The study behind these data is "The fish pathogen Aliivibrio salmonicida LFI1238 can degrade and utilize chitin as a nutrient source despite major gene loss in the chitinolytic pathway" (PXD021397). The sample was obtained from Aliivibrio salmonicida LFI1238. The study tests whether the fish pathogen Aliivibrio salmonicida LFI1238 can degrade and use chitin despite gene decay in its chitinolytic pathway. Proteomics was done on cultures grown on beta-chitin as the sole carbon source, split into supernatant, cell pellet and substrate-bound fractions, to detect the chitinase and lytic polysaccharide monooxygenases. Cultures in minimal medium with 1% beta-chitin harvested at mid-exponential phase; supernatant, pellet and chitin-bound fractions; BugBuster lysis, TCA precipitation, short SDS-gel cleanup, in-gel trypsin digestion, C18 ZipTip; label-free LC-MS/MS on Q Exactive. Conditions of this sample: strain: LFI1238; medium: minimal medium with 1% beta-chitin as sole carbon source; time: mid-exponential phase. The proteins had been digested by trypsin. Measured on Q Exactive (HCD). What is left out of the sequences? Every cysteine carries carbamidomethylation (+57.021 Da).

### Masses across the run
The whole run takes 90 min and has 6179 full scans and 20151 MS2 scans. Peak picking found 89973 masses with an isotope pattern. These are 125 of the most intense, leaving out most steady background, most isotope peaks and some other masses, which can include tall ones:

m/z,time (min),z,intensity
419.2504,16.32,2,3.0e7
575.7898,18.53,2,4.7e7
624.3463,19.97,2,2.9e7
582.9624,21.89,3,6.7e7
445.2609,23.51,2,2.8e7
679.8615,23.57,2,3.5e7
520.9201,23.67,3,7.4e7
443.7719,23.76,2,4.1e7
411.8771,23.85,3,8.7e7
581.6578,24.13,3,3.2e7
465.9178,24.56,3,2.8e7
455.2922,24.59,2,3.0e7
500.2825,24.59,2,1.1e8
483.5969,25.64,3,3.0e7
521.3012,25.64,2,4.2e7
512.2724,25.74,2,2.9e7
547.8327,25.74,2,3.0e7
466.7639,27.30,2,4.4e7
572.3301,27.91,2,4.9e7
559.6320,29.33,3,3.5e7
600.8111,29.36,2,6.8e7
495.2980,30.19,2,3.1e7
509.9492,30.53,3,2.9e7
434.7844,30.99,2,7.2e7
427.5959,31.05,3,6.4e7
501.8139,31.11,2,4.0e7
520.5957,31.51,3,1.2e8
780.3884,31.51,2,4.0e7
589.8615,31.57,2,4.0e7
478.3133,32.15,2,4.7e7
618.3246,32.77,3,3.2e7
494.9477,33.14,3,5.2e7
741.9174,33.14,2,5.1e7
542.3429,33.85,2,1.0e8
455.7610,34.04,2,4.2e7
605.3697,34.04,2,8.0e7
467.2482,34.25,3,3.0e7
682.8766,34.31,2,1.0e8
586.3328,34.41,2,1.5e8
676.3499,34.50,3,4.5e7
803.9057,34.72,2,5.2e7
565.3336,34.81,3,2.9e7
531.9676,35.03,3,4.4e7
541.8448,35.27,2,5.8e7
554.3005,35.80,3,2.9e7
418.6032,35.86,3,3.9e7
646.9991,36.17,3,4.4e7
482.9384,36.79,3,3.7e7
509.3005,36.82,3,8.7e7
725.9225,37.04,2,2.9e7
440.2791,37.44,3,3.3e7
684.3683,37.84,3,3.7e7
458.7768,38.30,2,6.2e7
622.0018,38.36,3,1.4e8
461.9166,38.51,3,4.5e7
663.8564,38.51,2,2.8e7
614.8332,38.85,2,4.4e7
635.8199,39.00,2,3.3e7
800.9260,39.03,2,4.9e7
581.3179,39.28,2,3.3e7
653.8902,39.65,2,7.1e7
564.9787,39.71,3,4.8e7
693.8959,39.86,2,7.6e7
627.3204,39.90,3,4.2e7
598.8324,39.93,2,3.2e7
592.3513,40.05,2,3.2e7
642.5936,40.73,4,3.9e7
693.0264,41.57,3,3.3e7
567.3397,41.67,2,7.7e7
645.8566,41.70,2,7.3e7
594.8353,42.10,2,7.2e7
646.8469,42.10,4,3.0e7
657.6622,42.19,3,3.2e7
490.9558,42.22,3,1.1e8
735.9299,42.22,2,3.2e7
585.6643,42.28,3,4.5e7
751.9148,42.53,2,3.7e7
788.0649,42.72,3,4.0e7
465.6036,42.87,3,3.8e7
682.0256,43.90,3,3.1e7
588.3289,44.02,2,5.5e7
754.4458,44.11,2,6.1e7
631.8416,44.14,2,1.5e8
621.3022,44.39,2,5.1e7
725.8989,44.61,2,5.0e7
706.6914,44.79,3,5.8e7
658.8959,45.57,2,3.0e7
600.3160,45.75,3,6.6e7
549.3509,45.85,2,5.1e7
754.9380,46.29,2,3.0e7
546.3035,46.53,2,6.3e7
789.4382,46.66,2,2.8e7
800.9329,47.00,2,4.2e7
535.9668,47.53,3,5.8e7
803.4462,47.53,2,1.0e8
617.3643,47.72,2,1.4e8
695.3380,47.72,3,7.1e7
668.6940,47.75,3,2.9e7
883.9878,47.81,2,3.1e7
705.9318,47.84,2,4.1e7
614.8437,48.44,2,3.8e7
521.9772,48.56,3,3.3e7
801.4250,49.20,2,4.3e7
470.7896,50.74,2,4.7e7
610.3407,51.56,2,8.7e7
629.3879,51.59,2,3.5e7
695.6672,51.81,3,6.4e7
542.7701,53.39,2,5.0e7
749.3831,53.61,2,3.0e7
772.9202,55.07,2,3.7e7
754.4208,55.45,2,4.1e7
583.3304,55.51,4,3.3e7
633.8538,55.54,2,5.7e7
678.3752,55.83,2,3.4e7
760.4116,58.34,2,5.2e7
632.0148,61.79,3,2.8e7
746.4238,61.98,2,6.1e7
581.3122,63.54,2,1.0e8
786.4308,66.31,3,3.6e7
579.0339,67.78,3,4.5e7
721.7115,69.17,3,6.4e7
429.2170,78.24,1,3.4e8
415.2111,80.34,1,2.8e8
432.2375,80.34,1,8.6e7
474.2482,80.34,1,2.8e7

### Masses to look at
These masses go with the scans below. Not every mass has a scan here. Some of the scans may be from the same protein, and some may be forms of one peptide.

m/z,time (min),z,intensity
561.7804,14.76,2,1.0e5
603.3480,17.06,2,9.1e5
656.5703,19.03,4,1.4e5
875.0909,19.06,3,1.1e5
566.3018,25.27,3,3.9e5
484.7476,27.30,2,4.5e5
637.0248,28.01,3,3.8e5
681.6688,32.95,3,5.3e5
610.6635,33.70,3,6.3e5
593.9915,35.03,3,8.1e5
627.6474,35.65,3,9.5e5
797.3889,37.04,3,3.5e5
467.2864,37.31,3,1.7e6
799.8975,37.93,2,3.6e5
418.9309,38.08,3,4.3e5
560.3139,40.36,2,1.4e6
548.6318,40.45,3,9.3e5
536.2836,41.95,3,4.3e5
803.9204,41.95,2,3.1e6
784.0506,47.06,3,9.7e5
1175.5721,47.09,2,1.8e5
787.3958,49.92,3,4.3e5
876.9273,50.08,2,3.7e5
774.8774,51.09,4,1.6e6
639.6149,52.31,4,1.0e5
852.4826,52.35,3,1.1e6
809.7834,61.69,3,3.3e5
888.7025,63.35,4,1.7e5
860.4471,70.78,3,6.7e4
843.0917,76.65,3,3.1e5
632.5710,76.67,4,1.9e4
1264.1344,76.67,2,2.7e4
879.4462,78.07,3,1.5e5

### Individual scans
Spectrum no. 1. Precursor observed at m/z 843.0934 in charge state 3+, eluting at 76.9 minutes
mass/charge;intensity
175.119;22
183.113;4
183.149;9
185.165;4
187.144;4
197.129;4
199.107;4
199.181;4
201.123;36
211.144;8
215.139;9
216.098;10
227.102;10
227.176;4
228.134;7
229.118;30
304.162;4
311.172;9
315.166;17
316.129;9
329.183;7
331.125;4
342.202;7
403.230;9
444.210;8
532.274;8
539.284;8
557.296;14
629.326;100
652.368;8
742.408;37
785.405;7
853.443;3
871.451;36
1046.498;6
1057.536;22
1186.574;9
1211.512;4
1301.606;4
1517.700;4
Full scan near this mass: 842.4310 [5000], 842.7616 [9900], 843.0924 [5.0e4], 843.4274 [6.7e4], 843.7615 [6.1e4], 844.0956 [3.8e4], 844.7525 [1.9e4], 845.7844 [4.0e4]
Fragment matches: 175.12 is y1 | 304.16 is y2 | 403.23 is y3 | 532.27 is y4 | 629.33 is y5 | 315.17 is y5 2+ | 742.41 is y6 | 871.45 is y7 | 1057.54 is y8 | 1186.57 is y9 | 1301.61 is y10 | 229.12 is b2 | 342.20 is b3 | 557.30 is b5 | 785.41 is b7 | 853.44 is y7-H2O | 539.28 is b5-H2O | 652.37 is b6-H2O | 201.12 is a2 | 183.15 is LP-CO internal | 187.14 is TL-CO internal | 197.13 is TL-H2O internal | 199.11 is PE-CO internal | 199.18 is IL-CO internal | 211.14 is LP internal | 215.14 is TL internal | 216.10 is NT internal | 227.10 is PE internal | 227.18 is IL internal | 228.13 is LN internal | 311.17 is LNT-H2O internal | 316.13 is EW internal | 329.18 is LNT internal | 331.13 is TND internal | 444.21 is NTLD internal
Best candidate: DILNTLDLLTNDEWELPEVER
Probability: 99%
Alternatives: none
Protein: Calcineurin-like phosphoesterase (VSAL_p840_64, B6ET35)

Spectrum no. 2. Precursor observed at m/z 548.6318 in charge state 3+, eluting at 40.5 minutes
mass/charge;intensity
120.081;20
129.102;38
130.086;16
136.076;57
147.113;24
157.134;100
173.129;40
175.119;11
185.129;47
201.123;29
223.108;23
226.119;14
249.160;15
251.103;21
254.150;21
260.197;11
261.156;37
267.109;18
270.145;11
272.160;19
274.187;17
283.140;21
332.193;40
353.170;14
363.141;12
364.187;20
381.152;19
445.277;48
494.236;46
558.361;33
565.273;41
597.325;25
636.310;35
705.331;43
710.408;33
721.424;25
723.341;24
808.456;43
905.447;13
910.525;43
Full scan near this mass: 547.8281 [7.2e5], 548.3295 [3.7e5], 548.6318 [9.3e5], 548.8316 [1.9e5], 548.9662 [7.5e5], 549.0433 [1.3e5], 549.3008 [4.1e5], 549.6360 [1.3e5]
Fragment matches: 147.11 is y1 | 261.16 is y2 | 332.19 is y3 | 445.28 is y4 | 558.36 is y5 | 721.42 is y6 | 808.46 is y7 | 267.11 is b2 | 381.15 is b3 | 494.24 is b4 | 565.27 is b5 | 283.14 is b5 2+ | 636.31 is b6 | 723.34 is b7 | 129.10 is y1-H2O | 130.09 is y1-NH3 | 363.14 is b3-H2O | 705.33 is b7-H2O | 353.17 is b7-H2O 2+ | 905.45 is b9-H2O | 173.13 is SL-CO internal | 201.12 is SL internal | 223.11 is SY-CO internal | 251.10 is SY internal | 364.19 is LSY internal | 136.08 is imm Y
Best candidate: HENLAASLSYILANK
Probability: 99%
Alternatives: none
Protein: Serine acetyltransferase (cysE, B6EN66)
Probable second peptide in the scan: ALSLLSSYIK/2 at m/z 547.83, with 185.13 is b2 | 260.20 is y2 | 272.16 is b3 | 597.33 is y5 | 710.41 is y6 | 910.53 is y8

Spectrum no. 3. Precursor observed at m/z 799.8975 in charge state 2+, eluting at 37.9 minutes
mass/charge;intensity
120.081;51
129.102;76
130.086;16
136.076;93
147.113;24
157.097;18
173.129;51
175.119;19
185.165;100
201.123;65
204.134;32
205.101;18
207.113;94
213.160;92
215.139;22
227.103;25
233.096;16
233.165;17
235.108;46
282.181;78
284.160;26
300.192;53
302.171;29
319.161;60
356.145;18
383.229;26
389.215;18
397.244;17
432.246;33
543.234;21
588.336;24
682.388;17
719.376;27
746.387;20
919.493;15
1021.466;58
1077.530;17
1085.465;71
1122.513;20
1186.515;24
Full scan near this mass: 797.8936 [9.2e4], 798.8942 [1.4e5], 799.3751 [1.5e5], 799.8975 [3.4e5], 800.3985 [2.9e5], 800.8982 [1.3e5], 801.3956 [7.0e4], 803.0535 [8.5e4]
Fragment matches: 147.11 is y1 | 1085.47 is y9 | 543.23 is y9 2+ | 1186.52 is y10 | 213.16 is b2 | 300.19 is b3 | 129.10 is y1-H2O | 130.09 is y1-NH3 | 1021.47 is y9-CH4SO | 1122.51 is y10-CH4SO | 282.18 is b3-H2O | 185.17 is a2 | 284.16 is SIT-H2O internal | 302.17 is SIT internal | 356.15 is PEE internal | 120.08 is imm F
Best candidate: VLSITPEESAM(+15.99)FMK
Probability: 60%
Alternatives: VLSITPEESAMFM(+15.99)K (25%)
The site of the modification is ambiguous.
Protein: Immunogenic protein (VSAL_I1229, B6EJP9)

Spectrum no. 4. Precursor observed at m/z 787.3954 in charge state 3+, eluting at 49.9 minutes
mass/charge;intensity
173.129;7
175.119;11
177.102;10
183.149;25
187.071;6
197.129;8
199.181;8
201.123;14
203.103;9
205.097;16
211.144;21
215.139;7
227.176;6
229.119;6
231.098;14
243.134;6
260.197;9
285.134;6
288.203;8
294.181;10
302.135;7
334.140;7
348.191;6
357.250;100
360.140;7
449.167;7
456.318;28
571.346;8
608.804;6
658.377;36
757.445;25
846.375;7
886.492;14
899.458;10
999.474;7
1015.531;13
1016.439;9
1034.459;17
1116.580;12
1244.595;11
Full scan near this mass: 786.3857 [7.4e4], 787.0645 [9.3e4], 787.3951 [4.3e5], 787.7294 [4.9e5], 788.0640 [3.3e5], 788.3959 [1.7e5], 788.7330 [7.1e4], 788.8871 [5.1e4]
Fragment matches: none made
Best candidate: none found

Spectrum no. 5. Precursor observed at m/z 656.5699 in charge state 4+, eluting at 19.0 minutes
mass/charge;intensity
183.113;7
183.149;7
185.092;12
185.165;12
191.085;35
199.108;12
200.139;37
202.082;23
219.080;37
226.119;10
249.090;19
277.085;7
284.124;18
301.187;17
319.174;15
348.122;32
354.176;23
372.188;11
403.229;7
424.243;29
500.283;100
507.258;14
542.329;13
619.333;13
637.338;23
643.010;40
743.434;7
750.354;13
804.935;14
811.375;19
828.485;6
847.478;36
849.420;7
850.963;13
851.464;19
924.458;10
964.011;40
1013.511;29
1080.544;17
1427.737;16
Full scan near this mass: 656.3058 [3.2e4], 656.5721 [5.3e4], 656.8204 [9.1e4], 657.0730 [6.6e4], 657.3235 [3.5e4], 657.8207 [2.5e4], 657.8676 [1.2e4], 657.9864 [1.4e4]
Fragment matches: 403.23 is y4 | 500.28 is y5 | 637.34 is y6 | 319.17 is y6 2+ | 847.48 is y8 | 424.24 is y8 2+ | 850.96 is y16 2+ | 964.01 is y18 2+ | 643.01 is y18 3+ | 219.08 is b2 | 348.12 is b3 | 284.12 is b3-CH4SO | 191.09 is a2 | 199.11 is TP internal | 226.12 is PGA internal | 249.09 is M(+15.99)T internal | 277.09 is EM(+15.99) internal | 354.18 is PGAQ internal | 851.46 is y16 2+ 13C
Best candidate: M(+15.99)AEM(+15.99)TTPENADRLQGVPLHPGAQK
Probability: 90%
Alternatives: none
Protein: Immunogenic protein (VSAL_I1229, B6EJP9)

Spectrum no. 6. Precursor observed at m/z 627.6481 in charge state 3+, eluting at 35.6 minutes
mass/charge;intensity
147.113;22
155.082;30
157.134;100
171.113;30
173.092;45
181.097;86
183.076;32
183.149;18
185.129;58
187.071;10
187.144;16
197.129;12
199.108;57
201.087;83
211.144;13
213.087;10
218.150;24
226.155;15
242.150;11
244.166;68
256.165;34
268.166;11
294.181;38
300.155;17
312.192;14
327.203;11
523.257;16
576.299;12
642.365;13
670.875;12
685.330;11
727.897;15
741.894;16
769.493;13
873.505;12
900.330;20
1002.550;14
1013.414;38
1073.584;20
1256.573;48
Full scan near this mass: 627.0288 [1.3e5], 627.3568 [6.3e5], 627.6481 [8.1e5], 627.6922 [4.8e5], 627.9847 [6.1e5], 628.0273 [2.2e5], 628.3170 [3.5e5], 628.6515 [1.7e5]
Fragment matches: 147.11 is y1 | 244.17 is y2 | 1256.57 is y10 | 685.33 is y11 2+ | 523.26 is y13 3+ | 201.09 is b2 | 226.16 is y2-H2O | 183.08 is b2-H2O | 173.09 is a2 | 294.18 is LPT-H2O internal | 312.19 is LPT internal
Best candidate: EALPTIPDECFNHLPK
Probability: 90%
Alternatives: none
Protein: NAD kinase (nadK, B6EKA4)

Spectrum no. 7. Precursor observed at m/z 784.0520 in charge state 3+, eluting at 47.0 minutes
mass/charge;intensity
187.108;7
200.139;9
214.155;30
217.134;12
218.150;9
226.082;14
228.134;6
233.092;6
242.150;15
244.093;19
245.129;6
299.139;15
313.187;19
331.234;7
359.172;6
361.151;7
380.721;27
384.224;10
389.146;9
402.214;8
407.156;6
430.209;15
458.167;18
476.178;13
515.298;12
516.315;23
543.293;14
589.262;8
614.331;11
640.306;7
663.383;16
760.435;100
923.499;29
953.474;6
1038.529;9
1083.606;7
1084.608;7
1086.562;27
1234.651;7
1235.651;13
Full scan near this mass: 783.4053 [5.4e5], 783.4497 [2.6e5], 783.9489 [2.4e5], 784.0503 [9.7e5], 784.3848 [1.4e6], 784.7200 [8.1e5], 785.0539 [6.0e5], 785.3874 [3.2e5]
Fragment matches: 218.15 is y2 | 331.23 is y3 | 516.32 is y6 | 663.38 is y7 | 760.44 is y8 | 380.72 is y8 2+ | 923.50 is y9 | 1086.56 is y10 | 244.09 is b2 | 407.16 is b3 | 200.14 is y2-H2O | 226.08 is b2-H2O | 389.15 is b3-H2O | 476.18 is b4-H2O | 589.26 is b5-H2O | 217.13 is PF-CO internal | 242.15 is GAL internal | 245.13 is PF internal | 313.19 is GALA internal | 359.17 is PFGG internal | 430.21 is PFGGA internal | 543.29 is PFGGAL internal
Best candidate: ENYSIGTGGQSGIYYPFGGALAK
Probability: 90%
Alternatives: none
Protein: Immunogenic protein (VSAL_I1229, B6EJP9)

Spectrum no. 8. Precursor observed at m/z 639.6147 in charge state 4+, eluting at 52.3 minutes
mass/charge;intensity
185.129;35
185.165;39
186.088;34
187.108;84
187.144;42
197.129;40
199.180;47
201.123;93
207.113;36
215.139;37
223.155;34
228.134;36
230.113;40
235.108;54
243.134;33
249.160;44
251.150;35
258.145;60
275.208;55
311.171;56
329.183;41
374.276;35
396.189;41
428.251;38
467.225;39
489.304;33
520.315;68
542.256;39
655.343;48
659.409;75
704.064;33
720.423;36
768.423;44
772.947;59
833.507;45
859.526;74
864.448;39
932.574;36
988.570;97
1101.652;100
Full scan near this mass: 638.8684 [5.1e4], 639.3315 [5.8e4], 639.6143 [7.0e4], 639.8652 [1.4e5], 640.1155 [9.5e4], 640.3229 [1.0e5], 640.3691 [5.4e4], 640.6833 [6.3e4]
Fragment matches: 275.21 is y2 | 374.28 is y3 | 489.30 is y4 | 659.41 is y6 | 859.53 is y8 | 988.57 is y9 | 1101.65 is y10 | 772.95 is y15 2+ | 187.11 is b2 | 428.25 is b5 | 230.11 is GTA internal | 258.15 is SLG internal | 329.18 is SLGA internal
Best candidate: VSLGAPASGTAVTSAALLESLGIDVKK
Probability: 90%
Alternatives: none
Protein: Immunogenic protein (VSAL_I1229, B6EJP9)

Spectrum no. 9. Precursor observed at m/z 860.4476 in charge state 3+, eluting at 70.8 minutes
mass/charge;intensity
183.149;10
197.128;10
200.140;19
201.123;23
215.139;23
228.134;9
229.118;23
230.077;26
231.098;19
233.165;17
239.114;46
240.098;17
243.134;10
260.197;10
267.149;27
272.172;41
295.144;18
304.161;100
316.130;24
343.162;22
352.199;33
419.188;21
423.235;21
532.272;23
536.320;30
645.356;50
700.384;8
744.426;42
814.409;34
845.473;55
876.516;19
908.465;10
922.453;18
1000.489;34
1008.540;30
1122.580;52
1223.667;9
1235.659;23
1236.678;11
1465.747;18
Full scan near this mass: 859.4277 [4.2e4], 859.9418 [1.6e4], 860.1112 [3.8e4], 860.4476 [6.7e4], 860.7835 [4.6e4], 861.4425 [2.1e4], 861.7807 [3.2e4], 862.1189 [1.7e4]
Fragment matches: 304.16 is y2 | 419.19 is y3 | 532.27 is y4 | 645.36 is y5 | 744.43 is y6 | 845.47 is y7 | 1008.54 is y8 | 1122.58 is y9 | 1235.66 is y10 | 1465.75 is y12 | 239.11 is b2 | 352.20 is b3 | 423.24 is b4 | 536.32 is b5 | 814.41 is b7 | 1000.49 is b8 | 197.13 is LT-H2O internal | 200.14 is LN-CO internal | 201.12 is TV internal | 215.14 is LT internal | 228.13 is LN internal | 229.12 is LD internal | 231.10 is TE internal | 243.13 is EL internal
Best candidate: THLALYDWLTELNYTVLLDER via the M+1 peak
Probability: 99%
Alternatives: none
Protein: NAD kinase (nadK, B6EKA4)

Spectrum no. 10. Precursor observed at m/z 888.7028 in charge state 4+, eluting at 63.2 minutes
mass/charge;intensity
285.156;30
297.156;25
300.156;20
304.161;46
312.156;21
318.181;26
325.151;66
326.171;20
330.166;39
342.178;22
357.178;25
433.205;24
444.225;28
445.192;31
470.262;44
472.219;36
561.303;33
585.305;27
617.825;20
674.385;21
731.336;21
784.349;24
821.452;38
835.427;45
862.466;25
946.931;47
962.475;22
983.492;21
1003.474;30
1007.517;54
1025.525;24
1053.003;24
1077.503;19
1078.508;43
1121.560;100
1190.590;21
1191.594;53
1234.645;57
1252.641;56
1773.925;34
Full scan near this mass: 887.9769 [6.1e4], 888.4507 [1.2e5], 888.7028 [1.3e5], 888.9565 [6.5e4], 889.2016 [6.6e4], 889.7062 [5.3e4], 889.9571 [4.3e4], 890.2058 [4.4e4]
Fragment matches: 304.16 is y2 | 433.21 is y3 | 561.30 is y4 | 674.39 is y5 | 821.45 is y6 | 1007.52 is y8 | 1121.56 is y9 | 1234.65 is y10 | 617.83 is y10 2+ | 1773.93 is y15 | 1252.64 is y21 2+ | 835.43 is y21 3+ | 983.49 is y25 3+ | 285.16 is b3 | 342.18 is b4 | 325.15 is b4-NH3 | 472.22 is b5-NH3 | 585.31 is b6-NH3 | 312.16 is LTD-H2O internal | 318.18 is LGF internal | 326.17 is LDP internal | 330.17 is LTD internal | 445.19 is TDLD internal | 731.34 is PDNFKE internal
Best candidate: GNLGFLTDLDPDNFKEPLTEVLNGEFIKEER via the M+2 peak
Probability: 90%
Alternatives: none
Protein: NAD kinase (nadK, B6EKA4)

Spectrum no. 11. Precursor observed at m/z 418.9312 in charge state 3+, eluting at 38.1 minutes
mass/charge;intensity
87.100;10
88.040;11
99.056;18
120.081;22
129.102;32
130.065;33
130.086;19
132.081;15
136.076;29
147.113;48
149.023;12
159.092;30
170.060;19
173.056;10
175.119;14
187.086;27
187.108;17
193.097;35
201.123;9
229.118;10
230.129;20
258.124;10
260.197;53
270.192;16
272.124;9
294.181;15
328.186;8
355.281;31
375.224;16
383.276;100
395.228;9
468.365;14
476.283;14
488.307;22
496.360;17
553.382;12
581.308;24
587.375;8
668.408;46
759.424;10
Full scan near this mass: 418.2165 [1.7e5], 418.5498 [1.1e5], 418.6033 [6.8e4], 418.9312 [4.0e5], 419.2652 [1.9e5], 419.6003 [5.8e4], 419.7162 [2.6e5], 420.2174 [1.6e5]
Fragment matches: 147.11 is y1 | 260.20 is y2 | 129.10 is y1-H2O | 130.09 is y1-NH3
Best candidate: KIEPKATLNLK
Probability: 35%
Alternatives: none
Protein: Calcineurin-like phosphoesterase (VSAL_p840_64, B6ET35), if the peptide is right

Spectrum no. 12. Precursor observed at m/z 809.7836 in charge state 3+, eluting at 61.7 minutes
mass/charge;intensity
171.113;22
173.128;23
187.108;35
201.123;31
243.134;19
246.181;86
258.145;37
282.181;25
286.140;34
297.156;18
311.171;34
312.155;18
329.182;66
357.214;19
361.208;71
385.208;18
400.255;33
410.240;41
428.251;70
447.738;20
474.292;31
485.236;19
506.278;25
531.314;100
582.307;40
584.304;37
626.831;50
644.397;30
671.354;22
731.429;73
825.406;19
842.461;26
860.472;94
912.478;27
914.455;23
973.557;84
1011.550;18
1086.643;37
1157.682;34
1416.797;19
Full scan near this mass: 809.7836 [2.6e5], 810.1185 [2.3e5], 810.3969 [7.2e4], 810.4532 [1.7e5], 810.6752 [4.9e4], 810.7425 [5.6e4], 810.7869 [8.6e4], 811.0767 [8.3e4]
Against scan 8, the neutral mass is about 128.10 Da lighter. Shared peaks include that scan's b2 and b5. Moved by the same mass: scan 8's y3 to 246.18 (y2 here), y4 to 361.21 (y3 here), y6 to 531.31 (y5 here), y8 to 731.43 (y7 here), y9 to 860.47 (y8 here).
Fragment matches: 246.18 is y2 | 361.21 is y3 | 474.29 is y4 | 531.31 is y5 | 644.40 is y6 | 731.43 is y7 | 860.47 is y8 | 973.56 is y9 | 1086.64 is y10 | 1157.68 is y11 | 1416.80 is y14 | 187.11 is b2 | 357.21 is b4 | 428.25 is b5 | 912.48 is b11 | 1011.55 is b12 | 842.46 is y8-H2O | 282.18 is b3-H2O | 410.24 is b5-H2O | 400.26 is a5 | 171.11 is LG internal | 173.13 is SL-CO internal | 201.12 is SL internal | 243.13 is LE internal | 258.15 is SLG internal | 286.14 is GID internal | 297.16 is GAPA internal | 329.18 is SLGA internal | 385.21 is GIDV internal | 485.24 is PASGTA internal
Best candidate: VSLGAPASGTAVTSAALLESLGIDVK
Probability: 99%
Alternatives: none
Protein: Immunogenic protein (VSAL_I1229, B6EJP9)

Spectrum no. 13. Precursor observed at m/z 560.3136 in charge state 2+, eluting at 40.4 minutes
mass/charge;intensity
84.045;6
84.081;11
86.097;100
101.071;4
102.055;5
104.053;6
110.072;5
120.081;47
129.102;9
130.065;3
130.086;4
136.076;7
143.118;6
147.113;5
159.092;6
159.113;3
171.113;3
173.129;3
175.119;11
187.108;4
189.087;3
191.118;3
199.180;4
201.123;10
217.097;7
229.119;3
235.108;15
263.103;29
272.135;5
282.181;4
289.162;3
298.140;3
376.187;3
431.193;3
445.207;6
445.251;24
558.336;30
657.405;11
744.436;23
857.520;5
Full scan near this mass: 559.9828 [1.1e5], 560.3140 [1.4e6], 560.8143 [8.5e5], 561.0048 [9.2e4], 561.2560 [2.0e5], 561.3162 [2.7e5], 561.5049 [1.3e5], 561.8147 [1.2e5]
Fragment matches: 175.12 is y1 | 289.16 is y2 | 445.25 is y4 | 558.34 is y5 | 657.41 is y6 | 744.44 is y7 | 857.52 is y8 | 263.10 is b2 | 376.19 is b3 | 272.14 is y2-NH3 | 445.21 is b4-H2O | 235.11 is a2 | 143.12 is IG-CO internal | 159.11 is SV-CO internal | 171.11 is IG internal | 173.13 is IS-CO internal | 187.11 is SV internal | 201.12 is IS internal | 229.12 is DI internal | 86.10 is imm L/I | 120.08 is imm F
Best candidate: FDISVIGVNR
Probability: 99%
Alternatives: none
Protein: NAD kinase (nadK, B6EKA4)

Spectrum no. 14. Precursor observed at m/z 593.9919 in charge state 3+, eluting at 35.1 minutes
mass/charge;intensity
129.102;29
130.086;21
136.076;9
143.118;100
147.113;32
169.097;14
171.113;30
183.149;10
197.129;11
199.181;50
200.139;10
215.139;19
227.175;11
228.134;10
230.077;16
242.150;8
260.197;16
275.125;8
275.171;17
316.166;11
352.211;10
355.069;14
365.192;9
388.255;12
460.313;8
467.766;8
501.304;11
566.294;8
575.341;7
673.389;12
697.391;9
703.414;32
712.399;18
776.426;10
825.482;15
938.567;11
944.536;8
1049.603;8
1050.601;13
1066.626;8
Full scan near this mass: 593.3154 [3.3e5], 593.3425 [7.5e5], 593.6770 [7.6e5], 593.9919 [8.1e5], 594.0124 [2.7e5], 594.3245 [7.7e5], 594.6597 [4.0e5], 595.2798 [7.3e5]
Fragment matches: 147.11 is y1 | 260.20 is y2 | 460.31 is y4 | 575.34 is y5 | 712.40 is y6 | 825.48 is y7 | 938.57 is y8 | 1066.63 is y9 | 171.11 is b2 | 129.10 is y1-H2O | 130.09 is y1-NH3 | 1049.60 is y9-NH3 | 143.12 is a2 | 199.18 is LI-CO internal | 227.18 is LI internal | 230.08 is DN internal | 242.15 is LQ internal
Best candidate: AVDNNSLQLIHDSIIK
Probability: 99%
Alternatives: none
Protein: Calcineurin-like phosphoesterase (VSAL_p840_64, B6ET35)

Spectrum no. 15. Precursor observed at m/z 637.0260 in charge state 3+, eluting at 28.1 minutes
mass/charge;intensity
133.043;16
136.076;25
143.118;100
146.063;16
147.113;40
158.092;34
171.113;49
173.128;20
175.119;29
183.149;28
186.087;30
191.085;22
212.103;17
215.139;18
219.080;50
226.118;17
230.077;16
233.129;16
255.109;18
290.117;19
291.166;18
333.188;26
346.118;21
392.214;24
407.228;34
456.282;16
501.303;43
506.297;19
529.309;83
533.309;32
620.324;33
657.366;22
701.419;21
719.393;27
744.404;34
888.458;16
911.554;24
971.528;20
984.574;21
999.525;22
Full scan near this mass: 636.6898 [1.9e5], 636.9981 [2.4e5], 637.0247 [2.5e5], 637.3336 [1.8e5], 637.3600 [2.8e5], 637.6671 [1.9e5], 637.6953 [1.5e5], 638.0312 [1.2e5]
Fragment matches: none made
Best candidate: no confident match

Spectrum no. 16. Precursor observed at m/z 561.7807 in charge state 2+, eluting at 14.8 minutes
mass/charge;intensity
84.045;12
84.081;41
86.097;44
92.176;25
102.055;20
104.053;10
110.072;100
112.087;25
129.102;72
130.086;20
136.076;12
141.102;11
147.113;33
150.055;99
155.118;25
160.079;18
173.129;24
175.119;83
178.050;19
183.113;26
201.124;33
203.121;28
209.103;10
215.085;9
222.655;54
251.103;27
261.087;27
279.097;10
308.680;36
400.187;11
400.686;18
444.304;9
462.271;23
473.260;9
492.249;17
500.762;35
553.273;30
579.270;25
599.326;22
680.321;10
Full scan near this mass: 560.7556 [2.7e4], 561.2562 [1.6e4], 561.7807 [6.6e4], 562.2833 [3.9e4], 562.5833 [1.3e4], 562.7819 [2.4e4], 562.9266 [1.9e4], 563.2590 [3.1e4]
Fragment matches: none made
Best candidate: no confident match

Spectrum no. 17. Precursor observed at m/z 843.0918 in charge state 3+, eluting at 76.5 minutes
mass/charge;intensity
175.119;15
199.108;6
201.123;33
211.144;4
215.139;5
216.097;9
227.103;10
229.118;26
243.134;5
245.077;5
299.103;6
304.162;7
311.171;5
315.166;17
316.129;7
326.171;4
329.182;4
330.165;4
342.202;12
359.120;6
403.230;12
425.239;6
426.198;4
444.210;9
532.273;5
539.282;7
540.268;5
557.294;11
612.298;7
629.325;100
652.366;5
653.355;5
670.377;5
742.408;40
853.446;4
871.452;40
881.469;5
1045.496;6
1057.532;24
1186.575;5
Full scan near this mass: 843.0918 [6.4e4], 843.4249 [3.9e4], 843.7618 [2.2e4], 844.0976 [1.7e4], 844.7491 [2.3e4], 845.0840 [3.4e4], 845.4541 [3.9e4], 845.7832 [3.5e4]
The same precursor as scan 1 and at about the same time. Recurring here: scan 1's y3, y4, y5, y5 2+, y6, y7, y8 and y9.
Fragment matches: 175.12 is y1 | 304.16 is y2 | 403.23 is y3 | 532.27 is y4 | 629.33 is y5 | 315.17 is y5 2+ | 742.41 is y6 | 871.45 is y7 | 1057.53 is y8 | 1186.58 is y9 | 229.12 is b2 | 342.20 is b3 | 557.29 is b5 | 670.38 is b6 | 612.30 is y5-NH3 | 853.45 is y7-H2O | 539.28 is b5-H2O | 540.27 is b5-NH3 | 652.37 is b6-H2O | 653.36 is b6-NH3 | 881.47 is b8-NH3 | 201.12 is a2 | 199.11 is PE-CO internal | 211.14 is LP internal | 215.14 is TL internal | 216.10 is NT internal | 227.10 is PE internal | 243.13 is EL internal | 245.08 is DE internal | 311.17 is LNT-H2O internal | 316.13 is EW internal | 326.17 is PEV internal | 329.18 is LNT internal | 330.17 is TLD internal | 359.12 is NDE internal | 444.21 is NTLD internal
Best candidate: DILNTLDLLTNDEWELPEVER
Probability: 99%
Alternatives: none
Protein: Calcineurin-like phosphoesterase (VSAL_p840_64, B6ET35)

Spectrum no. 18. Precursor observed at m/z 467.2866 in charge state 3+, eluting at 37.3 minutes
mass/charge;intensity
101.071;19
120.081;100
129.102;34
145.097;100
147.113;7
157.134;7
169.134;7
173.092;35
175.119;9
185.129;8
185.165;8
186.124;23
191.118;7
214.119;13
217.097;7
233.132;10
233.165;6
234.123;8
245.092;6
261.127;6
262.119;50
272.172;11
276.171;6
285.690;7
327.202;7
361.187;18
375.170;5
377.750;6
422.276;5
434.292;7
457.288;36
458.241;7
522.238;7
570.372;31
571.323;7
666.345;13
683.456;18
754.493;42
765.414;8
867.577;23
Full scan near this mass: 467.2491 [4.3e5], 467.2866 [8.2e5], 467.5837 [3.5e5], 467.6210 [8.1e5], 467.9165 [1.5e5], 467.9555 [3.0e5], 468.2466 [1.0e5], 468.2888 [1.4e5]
Fragment matches: 175.12 is y1 | 272.17 is y2 | 457.29 is y4 | 570.37 is y5 | 285.69 is y5 2+ | 683.46 is y6 | 754.49 is y7 | 377.75 is y7 2+ | 867.58 is y8 | 434.29 is y8 2+ | 173.09 is b2 | 145.10 is a2 | 157.13 is IA-CO internal | 185.13 is IA internal | 186.12 is GK internal | 214.12 is NV internal | 234.12 is FN-CO internal | 262.12 is FN internal | 327.20 is NVI internal | 361.19 is FNV internal | 120.08 is imm F
Best candidate: TAFNVIAIIGKPR
Probability: 99%
Alternatives: none
Protein: NAD kinase (nadK, B6EKA4)
Probable second peptide in the scan: M(+15.99)INFLVDEFKK/3 at m/z 467.25, with 147.11 is y1 | 261.13 is b2 | 375.17 is b3 | 422.28 is y3 | 522.24 is b4 | 666.35 is y5 | 765.41 is y6

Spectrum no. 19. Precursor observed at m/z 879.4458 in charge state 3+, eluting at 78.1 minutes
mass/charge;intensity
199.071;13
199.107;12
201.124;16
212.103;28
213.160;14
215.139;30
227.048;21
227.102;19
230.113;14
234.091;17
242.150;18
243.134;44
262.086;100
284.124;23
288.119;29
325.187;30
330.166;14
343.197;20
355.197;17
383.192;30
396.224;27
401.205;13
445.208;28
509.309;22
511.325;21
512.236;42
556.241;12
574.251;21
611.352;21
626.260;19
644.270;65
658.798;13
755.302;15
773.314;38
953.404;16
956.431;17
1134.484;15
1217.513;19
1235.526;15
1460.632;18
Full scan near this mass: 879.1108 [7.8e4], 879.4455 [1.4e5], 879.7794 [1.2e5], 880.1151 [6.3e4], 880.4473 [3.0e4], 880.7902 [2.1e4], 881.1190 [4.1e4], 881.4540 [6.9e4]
Fragment matches: 262.09 is b2 | 644.27 is b6 | 773.31 is b7 | 1134.48 is b10 | 1235.53 is b11 | 288.12 is y3-H2O | 401.21 is y4-H2O | 626.26 is b6-H2O | 755.30 is b7-H2O | 953.40 is b9-H2O | 1217.51 is b11-H2O | 1460.63 is b14-H2O | 234.09 is a2 | 284.12 is PEG internal | 325.19 is LQT-H2O internal | 330.17 is LES internal | 343.20 is LQT internal | 383.19 is PEGV internal | 512.24 is PEGVE internal
Best candidate: TCPEGVEPTYTVGSLVALQTILESA via the M+1 peak
Probability: 60%
Alternatives: none
Protein: 5'-nucleotidase (VSAL_II0779, B6ES48), if the peptide is right

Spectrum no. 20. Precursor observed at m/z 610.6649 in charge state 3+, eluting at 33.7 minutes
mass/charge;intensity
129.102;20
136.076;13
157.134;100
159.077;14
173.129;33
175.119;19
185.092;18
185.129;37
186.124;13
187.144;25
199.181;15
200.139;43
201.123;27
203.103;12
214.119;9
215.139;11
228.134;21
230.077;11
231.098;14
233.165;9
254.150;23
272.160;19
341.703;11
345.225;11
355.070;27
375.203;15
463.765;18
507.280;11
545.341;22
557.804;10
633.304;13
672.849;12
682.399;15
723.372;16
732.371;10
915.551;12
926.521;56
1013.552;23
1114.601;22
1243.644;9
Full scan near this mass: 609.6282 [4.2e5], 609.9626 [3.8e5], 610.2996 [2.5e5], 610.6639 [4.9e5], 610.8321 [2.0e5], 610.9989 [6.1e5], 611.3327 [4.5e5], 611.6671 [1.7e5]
Fragment matches: 175.12 is y1 | 345.23 is y3 | 545.34 is y5 | 682.40 is y6 | 341.70 is y6 2+ | 926.52 is y8 | 463.77 is y8 2+ | 1013.55 is y9 | 507.28 is y9 2+ | 1114.60 is y10 | 557.80 is y10 2+ | 1243.64 is y11 | 672.85 is y12 2+ | 723.37 is y13 2+ | 185.13 is b2 | 272.16 is b3 | 254.15 is b3-H2O | 157.13 is a2 | 173.13 is IS-CO internal | 185.09 is SP internal | 187.14 is LT-CO internal | 201.12 is IS internal | 203.10 is TT internal | 215.14 is LT internal | 231.10 is TE internal
Best candidate: AISLTTETSPFHSIAVR
Probability: 99%
Alternatives: none
Protein: N-acetylglucosamine repressor (nagC, B6EHL4)

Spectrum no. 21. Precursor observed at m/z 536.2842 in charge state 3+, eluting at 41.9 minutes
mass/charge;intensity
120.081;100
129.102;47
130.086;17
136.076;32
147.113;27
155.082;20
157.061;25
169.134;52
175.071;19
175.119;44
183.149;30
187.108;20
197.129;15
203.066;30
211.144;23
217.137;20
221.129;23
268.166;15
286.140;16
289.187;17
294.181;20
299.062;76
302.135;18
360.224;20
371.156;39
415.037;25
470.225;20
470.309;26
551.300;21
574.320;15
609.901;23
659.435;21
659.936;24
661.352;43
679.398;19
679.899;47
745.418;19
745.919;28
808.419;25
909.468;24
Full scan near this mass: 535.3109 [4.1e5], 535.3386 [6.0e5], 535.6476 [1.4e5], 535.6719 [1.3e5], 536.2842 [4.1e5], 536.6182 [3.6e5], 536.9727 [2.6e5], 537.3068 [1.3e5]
Fragment matches: 147.11 is y1 | 289.19 is y3 | 360.22 is y4 | 574.32 is y6 | 661.35 is y7 | 808.42 is y8 | 909.47 is y9 | 203.07 is b2 | 302.14 is b3 | 129.10 is y1-H2O | 130.09 is y1-NH3 | 551.30 is y11-H2O 2+ | 371.16 is b4-H2O | 470.23 is b5-H2O | 175.07 is a2 | 286.14 is DVA internal | 120.08 is imm F
Best candidate: SDVSVPLTFSDVAAAK
Probability: 99%
Alternatives: none
Protein: Iron-sulfur cluster insertion protein ErpA (erpA, B6EL03)

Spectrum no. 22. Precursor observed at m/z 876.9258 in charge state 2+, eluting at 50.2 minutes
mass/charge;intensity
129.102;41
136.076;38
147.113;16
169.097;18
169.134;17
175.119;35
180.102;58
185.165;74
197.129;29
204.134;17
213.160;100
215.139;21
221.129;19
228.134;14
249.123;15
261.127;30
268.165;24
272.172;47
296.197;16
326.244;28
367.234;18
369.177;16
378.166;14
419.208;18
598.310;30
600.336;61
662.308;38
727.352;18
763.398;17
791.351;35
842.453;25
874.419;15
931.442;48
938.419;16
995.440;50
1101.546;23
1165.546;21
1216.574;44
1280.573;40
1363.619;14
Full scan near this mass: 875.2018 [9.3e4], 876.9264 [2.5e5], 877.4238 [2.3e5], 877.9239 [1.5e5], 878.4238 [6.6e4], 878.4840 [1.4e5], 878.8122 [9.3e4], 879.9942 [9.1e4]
Fragment matches: none made
Best candidate: no confident match

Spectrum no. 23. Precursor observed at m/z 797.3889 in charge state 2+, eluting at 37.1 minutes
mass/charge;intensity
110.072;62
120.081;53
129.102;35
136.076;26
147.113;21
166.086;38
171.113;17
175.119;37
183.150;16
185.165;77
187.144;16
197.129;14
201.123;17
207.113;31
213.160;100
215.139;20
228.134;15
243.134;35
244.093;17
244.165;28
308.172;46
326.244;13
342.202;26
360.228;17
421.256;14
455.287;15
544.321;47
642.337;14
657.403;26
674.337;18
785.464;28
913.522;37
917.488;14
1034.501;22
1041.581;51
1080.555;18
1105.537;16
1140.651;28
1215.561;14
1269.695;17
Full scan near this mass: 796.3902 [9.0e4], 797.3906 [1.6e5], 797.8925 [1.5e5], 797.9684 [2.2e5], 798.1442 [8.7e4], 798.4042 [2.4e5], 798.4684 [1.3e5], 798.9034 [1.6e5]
Fragment matches: none made
Best candidate: no peptide assigned
Part of the spectrum fits: LVLEVQQQIGGGVVR/2 at m/z 797.97, with 175.12 is y1 | 213.16 is b2 | 326.24 is b3 | 455.29 is b4 | 544.32 is y6 | 657.40 is y7 | 785.46 is y8 | 913.52 is y9 | 1041.58 is y10 | 1140.65 is y11 | 1269.70 is y12

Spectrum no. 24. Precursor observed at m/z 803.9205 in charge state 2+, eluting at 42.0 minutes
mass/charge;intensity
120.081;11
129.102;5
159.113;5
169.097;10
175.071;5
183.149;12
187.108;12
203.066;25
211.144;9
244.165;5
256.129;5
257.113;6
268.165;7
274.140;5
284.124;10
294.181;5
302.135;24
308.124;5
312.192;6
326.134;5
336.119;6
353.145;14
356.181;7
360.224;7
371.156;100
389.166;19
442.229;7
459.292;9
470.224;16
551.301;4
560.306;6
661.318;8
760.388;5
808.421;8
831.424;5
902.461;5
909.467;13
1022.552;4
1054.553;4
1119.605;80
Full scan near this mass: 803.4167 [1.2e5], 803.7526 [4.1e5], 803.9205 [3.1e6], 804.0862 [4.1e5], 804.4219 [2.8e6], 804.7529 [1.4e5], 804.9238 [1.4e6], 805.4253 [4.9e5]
Same neutral mass as scan 21, in a different charge state and at about the same time. Shared peaks include scan 21's b2, b3, y4, y8 and y9.
Fragment matches: 360.22 is y4 | 459.29 is y5 | 808.42 is y8 | 909.47 is y9 | 1022.55 is y10 | 1119.61 is y11 | 560.31 is y11 2+ | 203.07 is b2 | 302.14 is b3 | 389.17 is b4 | 129.10 is y1-H2O | 551.30 is y11-H2O 2+ | 284.12 is b3-H2O | 371.16 is b4-H2O | 470.22 is b5-H2O | 175.07 is a2 | 274.14 is a3 | 159.11 is VS-CO internal | 169.10 is VS-H2O internal | 183.15 is PL-CO internal | 187.11 is VS internal | 211.14 is PL internal | 294.18 is PLT-H2O internal | 312.19 is PLT internal | 661.32 is PLTFSD internal | 120.08 is imm F
Best candidate: SDVSVPLTFSDVAAAK
Probability: 99%
Alternatives: none
Protein: Iron-sulfur cluster insertion protein ErpA (erpA, B6EL03)

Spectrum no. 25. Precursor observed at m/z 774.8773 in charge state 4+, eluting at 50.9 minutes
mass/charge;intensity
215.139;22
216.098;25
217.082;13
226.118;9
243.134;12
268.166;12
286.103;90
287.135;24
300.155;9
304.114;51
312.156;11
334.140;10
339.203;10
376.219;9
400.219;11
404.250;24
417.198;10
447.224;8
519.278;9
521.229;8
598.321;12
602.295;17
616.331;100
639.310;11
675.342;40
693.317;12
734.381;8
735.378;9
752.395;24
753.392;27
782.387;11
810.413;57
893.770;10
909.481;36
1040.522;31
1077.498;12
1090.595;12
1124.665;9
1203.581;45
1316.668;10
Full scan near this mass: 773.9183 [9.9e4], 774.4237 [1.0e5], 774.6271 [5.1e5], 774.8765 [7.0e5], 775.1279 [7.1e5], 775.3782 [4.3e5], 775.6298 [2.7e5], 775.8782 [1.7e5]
Fragment matches: none made
Best candidate: unidentified

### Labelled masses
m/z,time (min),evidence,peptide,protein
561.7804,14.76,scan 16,unknown,-
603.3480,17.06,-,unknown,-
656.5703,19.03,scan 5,M(+15.99)AEM(+15.99)TTPENADRLQGVPLHPGAQK,Immunogenic protein (B6EJP9)
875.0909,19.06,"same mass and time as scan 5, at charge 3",M(+15.99)AEM(+15.99)TTPENADRLQGVPLHPGAQK,Immunogenic protein (B6EJP9)
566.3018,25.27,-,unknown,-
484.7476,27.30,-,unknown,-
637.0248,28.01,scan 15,unknown,-
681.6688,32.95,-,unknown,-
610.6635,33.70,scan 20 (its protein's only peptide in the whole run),AISLTTETSPFHSIAVR,nagC (rests on one peptide)
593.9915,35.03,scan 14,AVDNNSLQLIHDSIIK,Calcineurin-like phosphoesterase (B6ET35)
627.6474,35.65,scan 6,EALPTIPDECFNHLPK,nadK
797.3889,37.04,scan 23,unknown,-
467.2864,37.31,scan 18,TAFNVIAIIGKPR,nadK
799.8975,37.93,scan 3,VLSITPEESAM(+15.99)FMK (site uncertain),Immunogenic protein (B6EJP9)
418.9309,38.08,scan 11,KIEPKATLNLK (only a guess),"Calcineurin-like phosphoesterase (B6ET35), if the peptide is right"
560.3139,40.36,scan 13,FDISVIGVNR,nadK
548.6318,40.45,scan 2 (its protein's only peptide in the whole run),HENLAASLSYILANK,cysE (rests on one peptide)
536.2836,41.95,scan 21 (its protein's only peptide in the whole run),SDVSVPLTFSDVAAAK,erpA (rests on one peptide)
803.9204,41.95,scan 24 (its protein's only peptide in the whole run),SDVSVPLTFSDVAAAK,erpA (rests on one peptide)
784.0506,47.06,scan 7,ENYSIGTGGQSGIYYPFGGALAK,Immunogenic protein (B6EJP9)
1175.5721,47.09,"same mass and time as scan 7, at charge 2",ENYSIGTGGQSGIYYPFGGALAK,Immunogenic protein (B6EJP9)
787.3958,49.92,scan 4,unknown,-
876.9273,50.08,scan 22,unknown,-
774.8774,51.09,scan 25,unknown,-
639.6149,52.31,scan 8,VSLGAPASGTAVTSAALLESLGIDVKK,Immunogenic protein (B6EJP9)
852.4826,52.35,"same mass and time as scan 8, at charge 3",VSLGAPASGTAVTSAALLESLGIDVKK,Immunogenic protein (B6EJP9)
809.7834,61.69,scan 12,VSLGAPASGTAVTSAALLESLGIDVK,Immunogenic protein (B6EJP9)
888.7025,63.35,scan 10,GNLGFLTDLDPDNFKEPLTEVLNGEFIKEER via the M+2 peak,nadK
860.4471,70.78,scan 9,THLALYDWLTELNYTVLLDER via the M+1 peak,nadK
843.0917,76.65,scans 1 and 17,DILNTLDLLTNDEWELPEVER,Calcineurin-like phosphoesterase (B6ET35)
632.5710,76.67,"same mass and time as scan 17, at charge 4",DILNTLDLLTNDEWELPEVER,Calcineurin-like phosphoesterase (B6ET35)
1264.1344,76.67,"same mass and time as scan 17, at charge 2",DILNTLDLLTNDEWELPEVER,Calcineurin-like phosphoesterase (B6ET35)
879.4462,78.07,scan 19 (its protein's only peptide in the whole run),TCPEGVEPTYTVGSLVALQTILESA via the M+1 peak (uncertain),"5'-nucleotidase (B6ES48), if the peptide is right (rests on one peptide)"

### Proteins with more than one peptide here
- Scans 1, 14 and 17: 2 peptides of Calcineurin-like phosphoesterase (VSAL_p840_64, B6ET35). These scans cover residues 391-411 and 419-434 of its 437 residues. Scan 11 may belong here too.
- Scans 3, 5, 7, 8 and 12: 5 peptides of Immunogenic protein (VSAL_I1229, B6EJP9). These scans cover residues 23-45, 134-160, 206-219 and 280-303 of its 310 residues.
- Scans 6, 9, 10, 13 and 18: 5 peptides of NAD kinase (nadK, B6EKA4). These scans cover residues 6-18, 25-45, 48-63 and 90-130 of its 297 residues.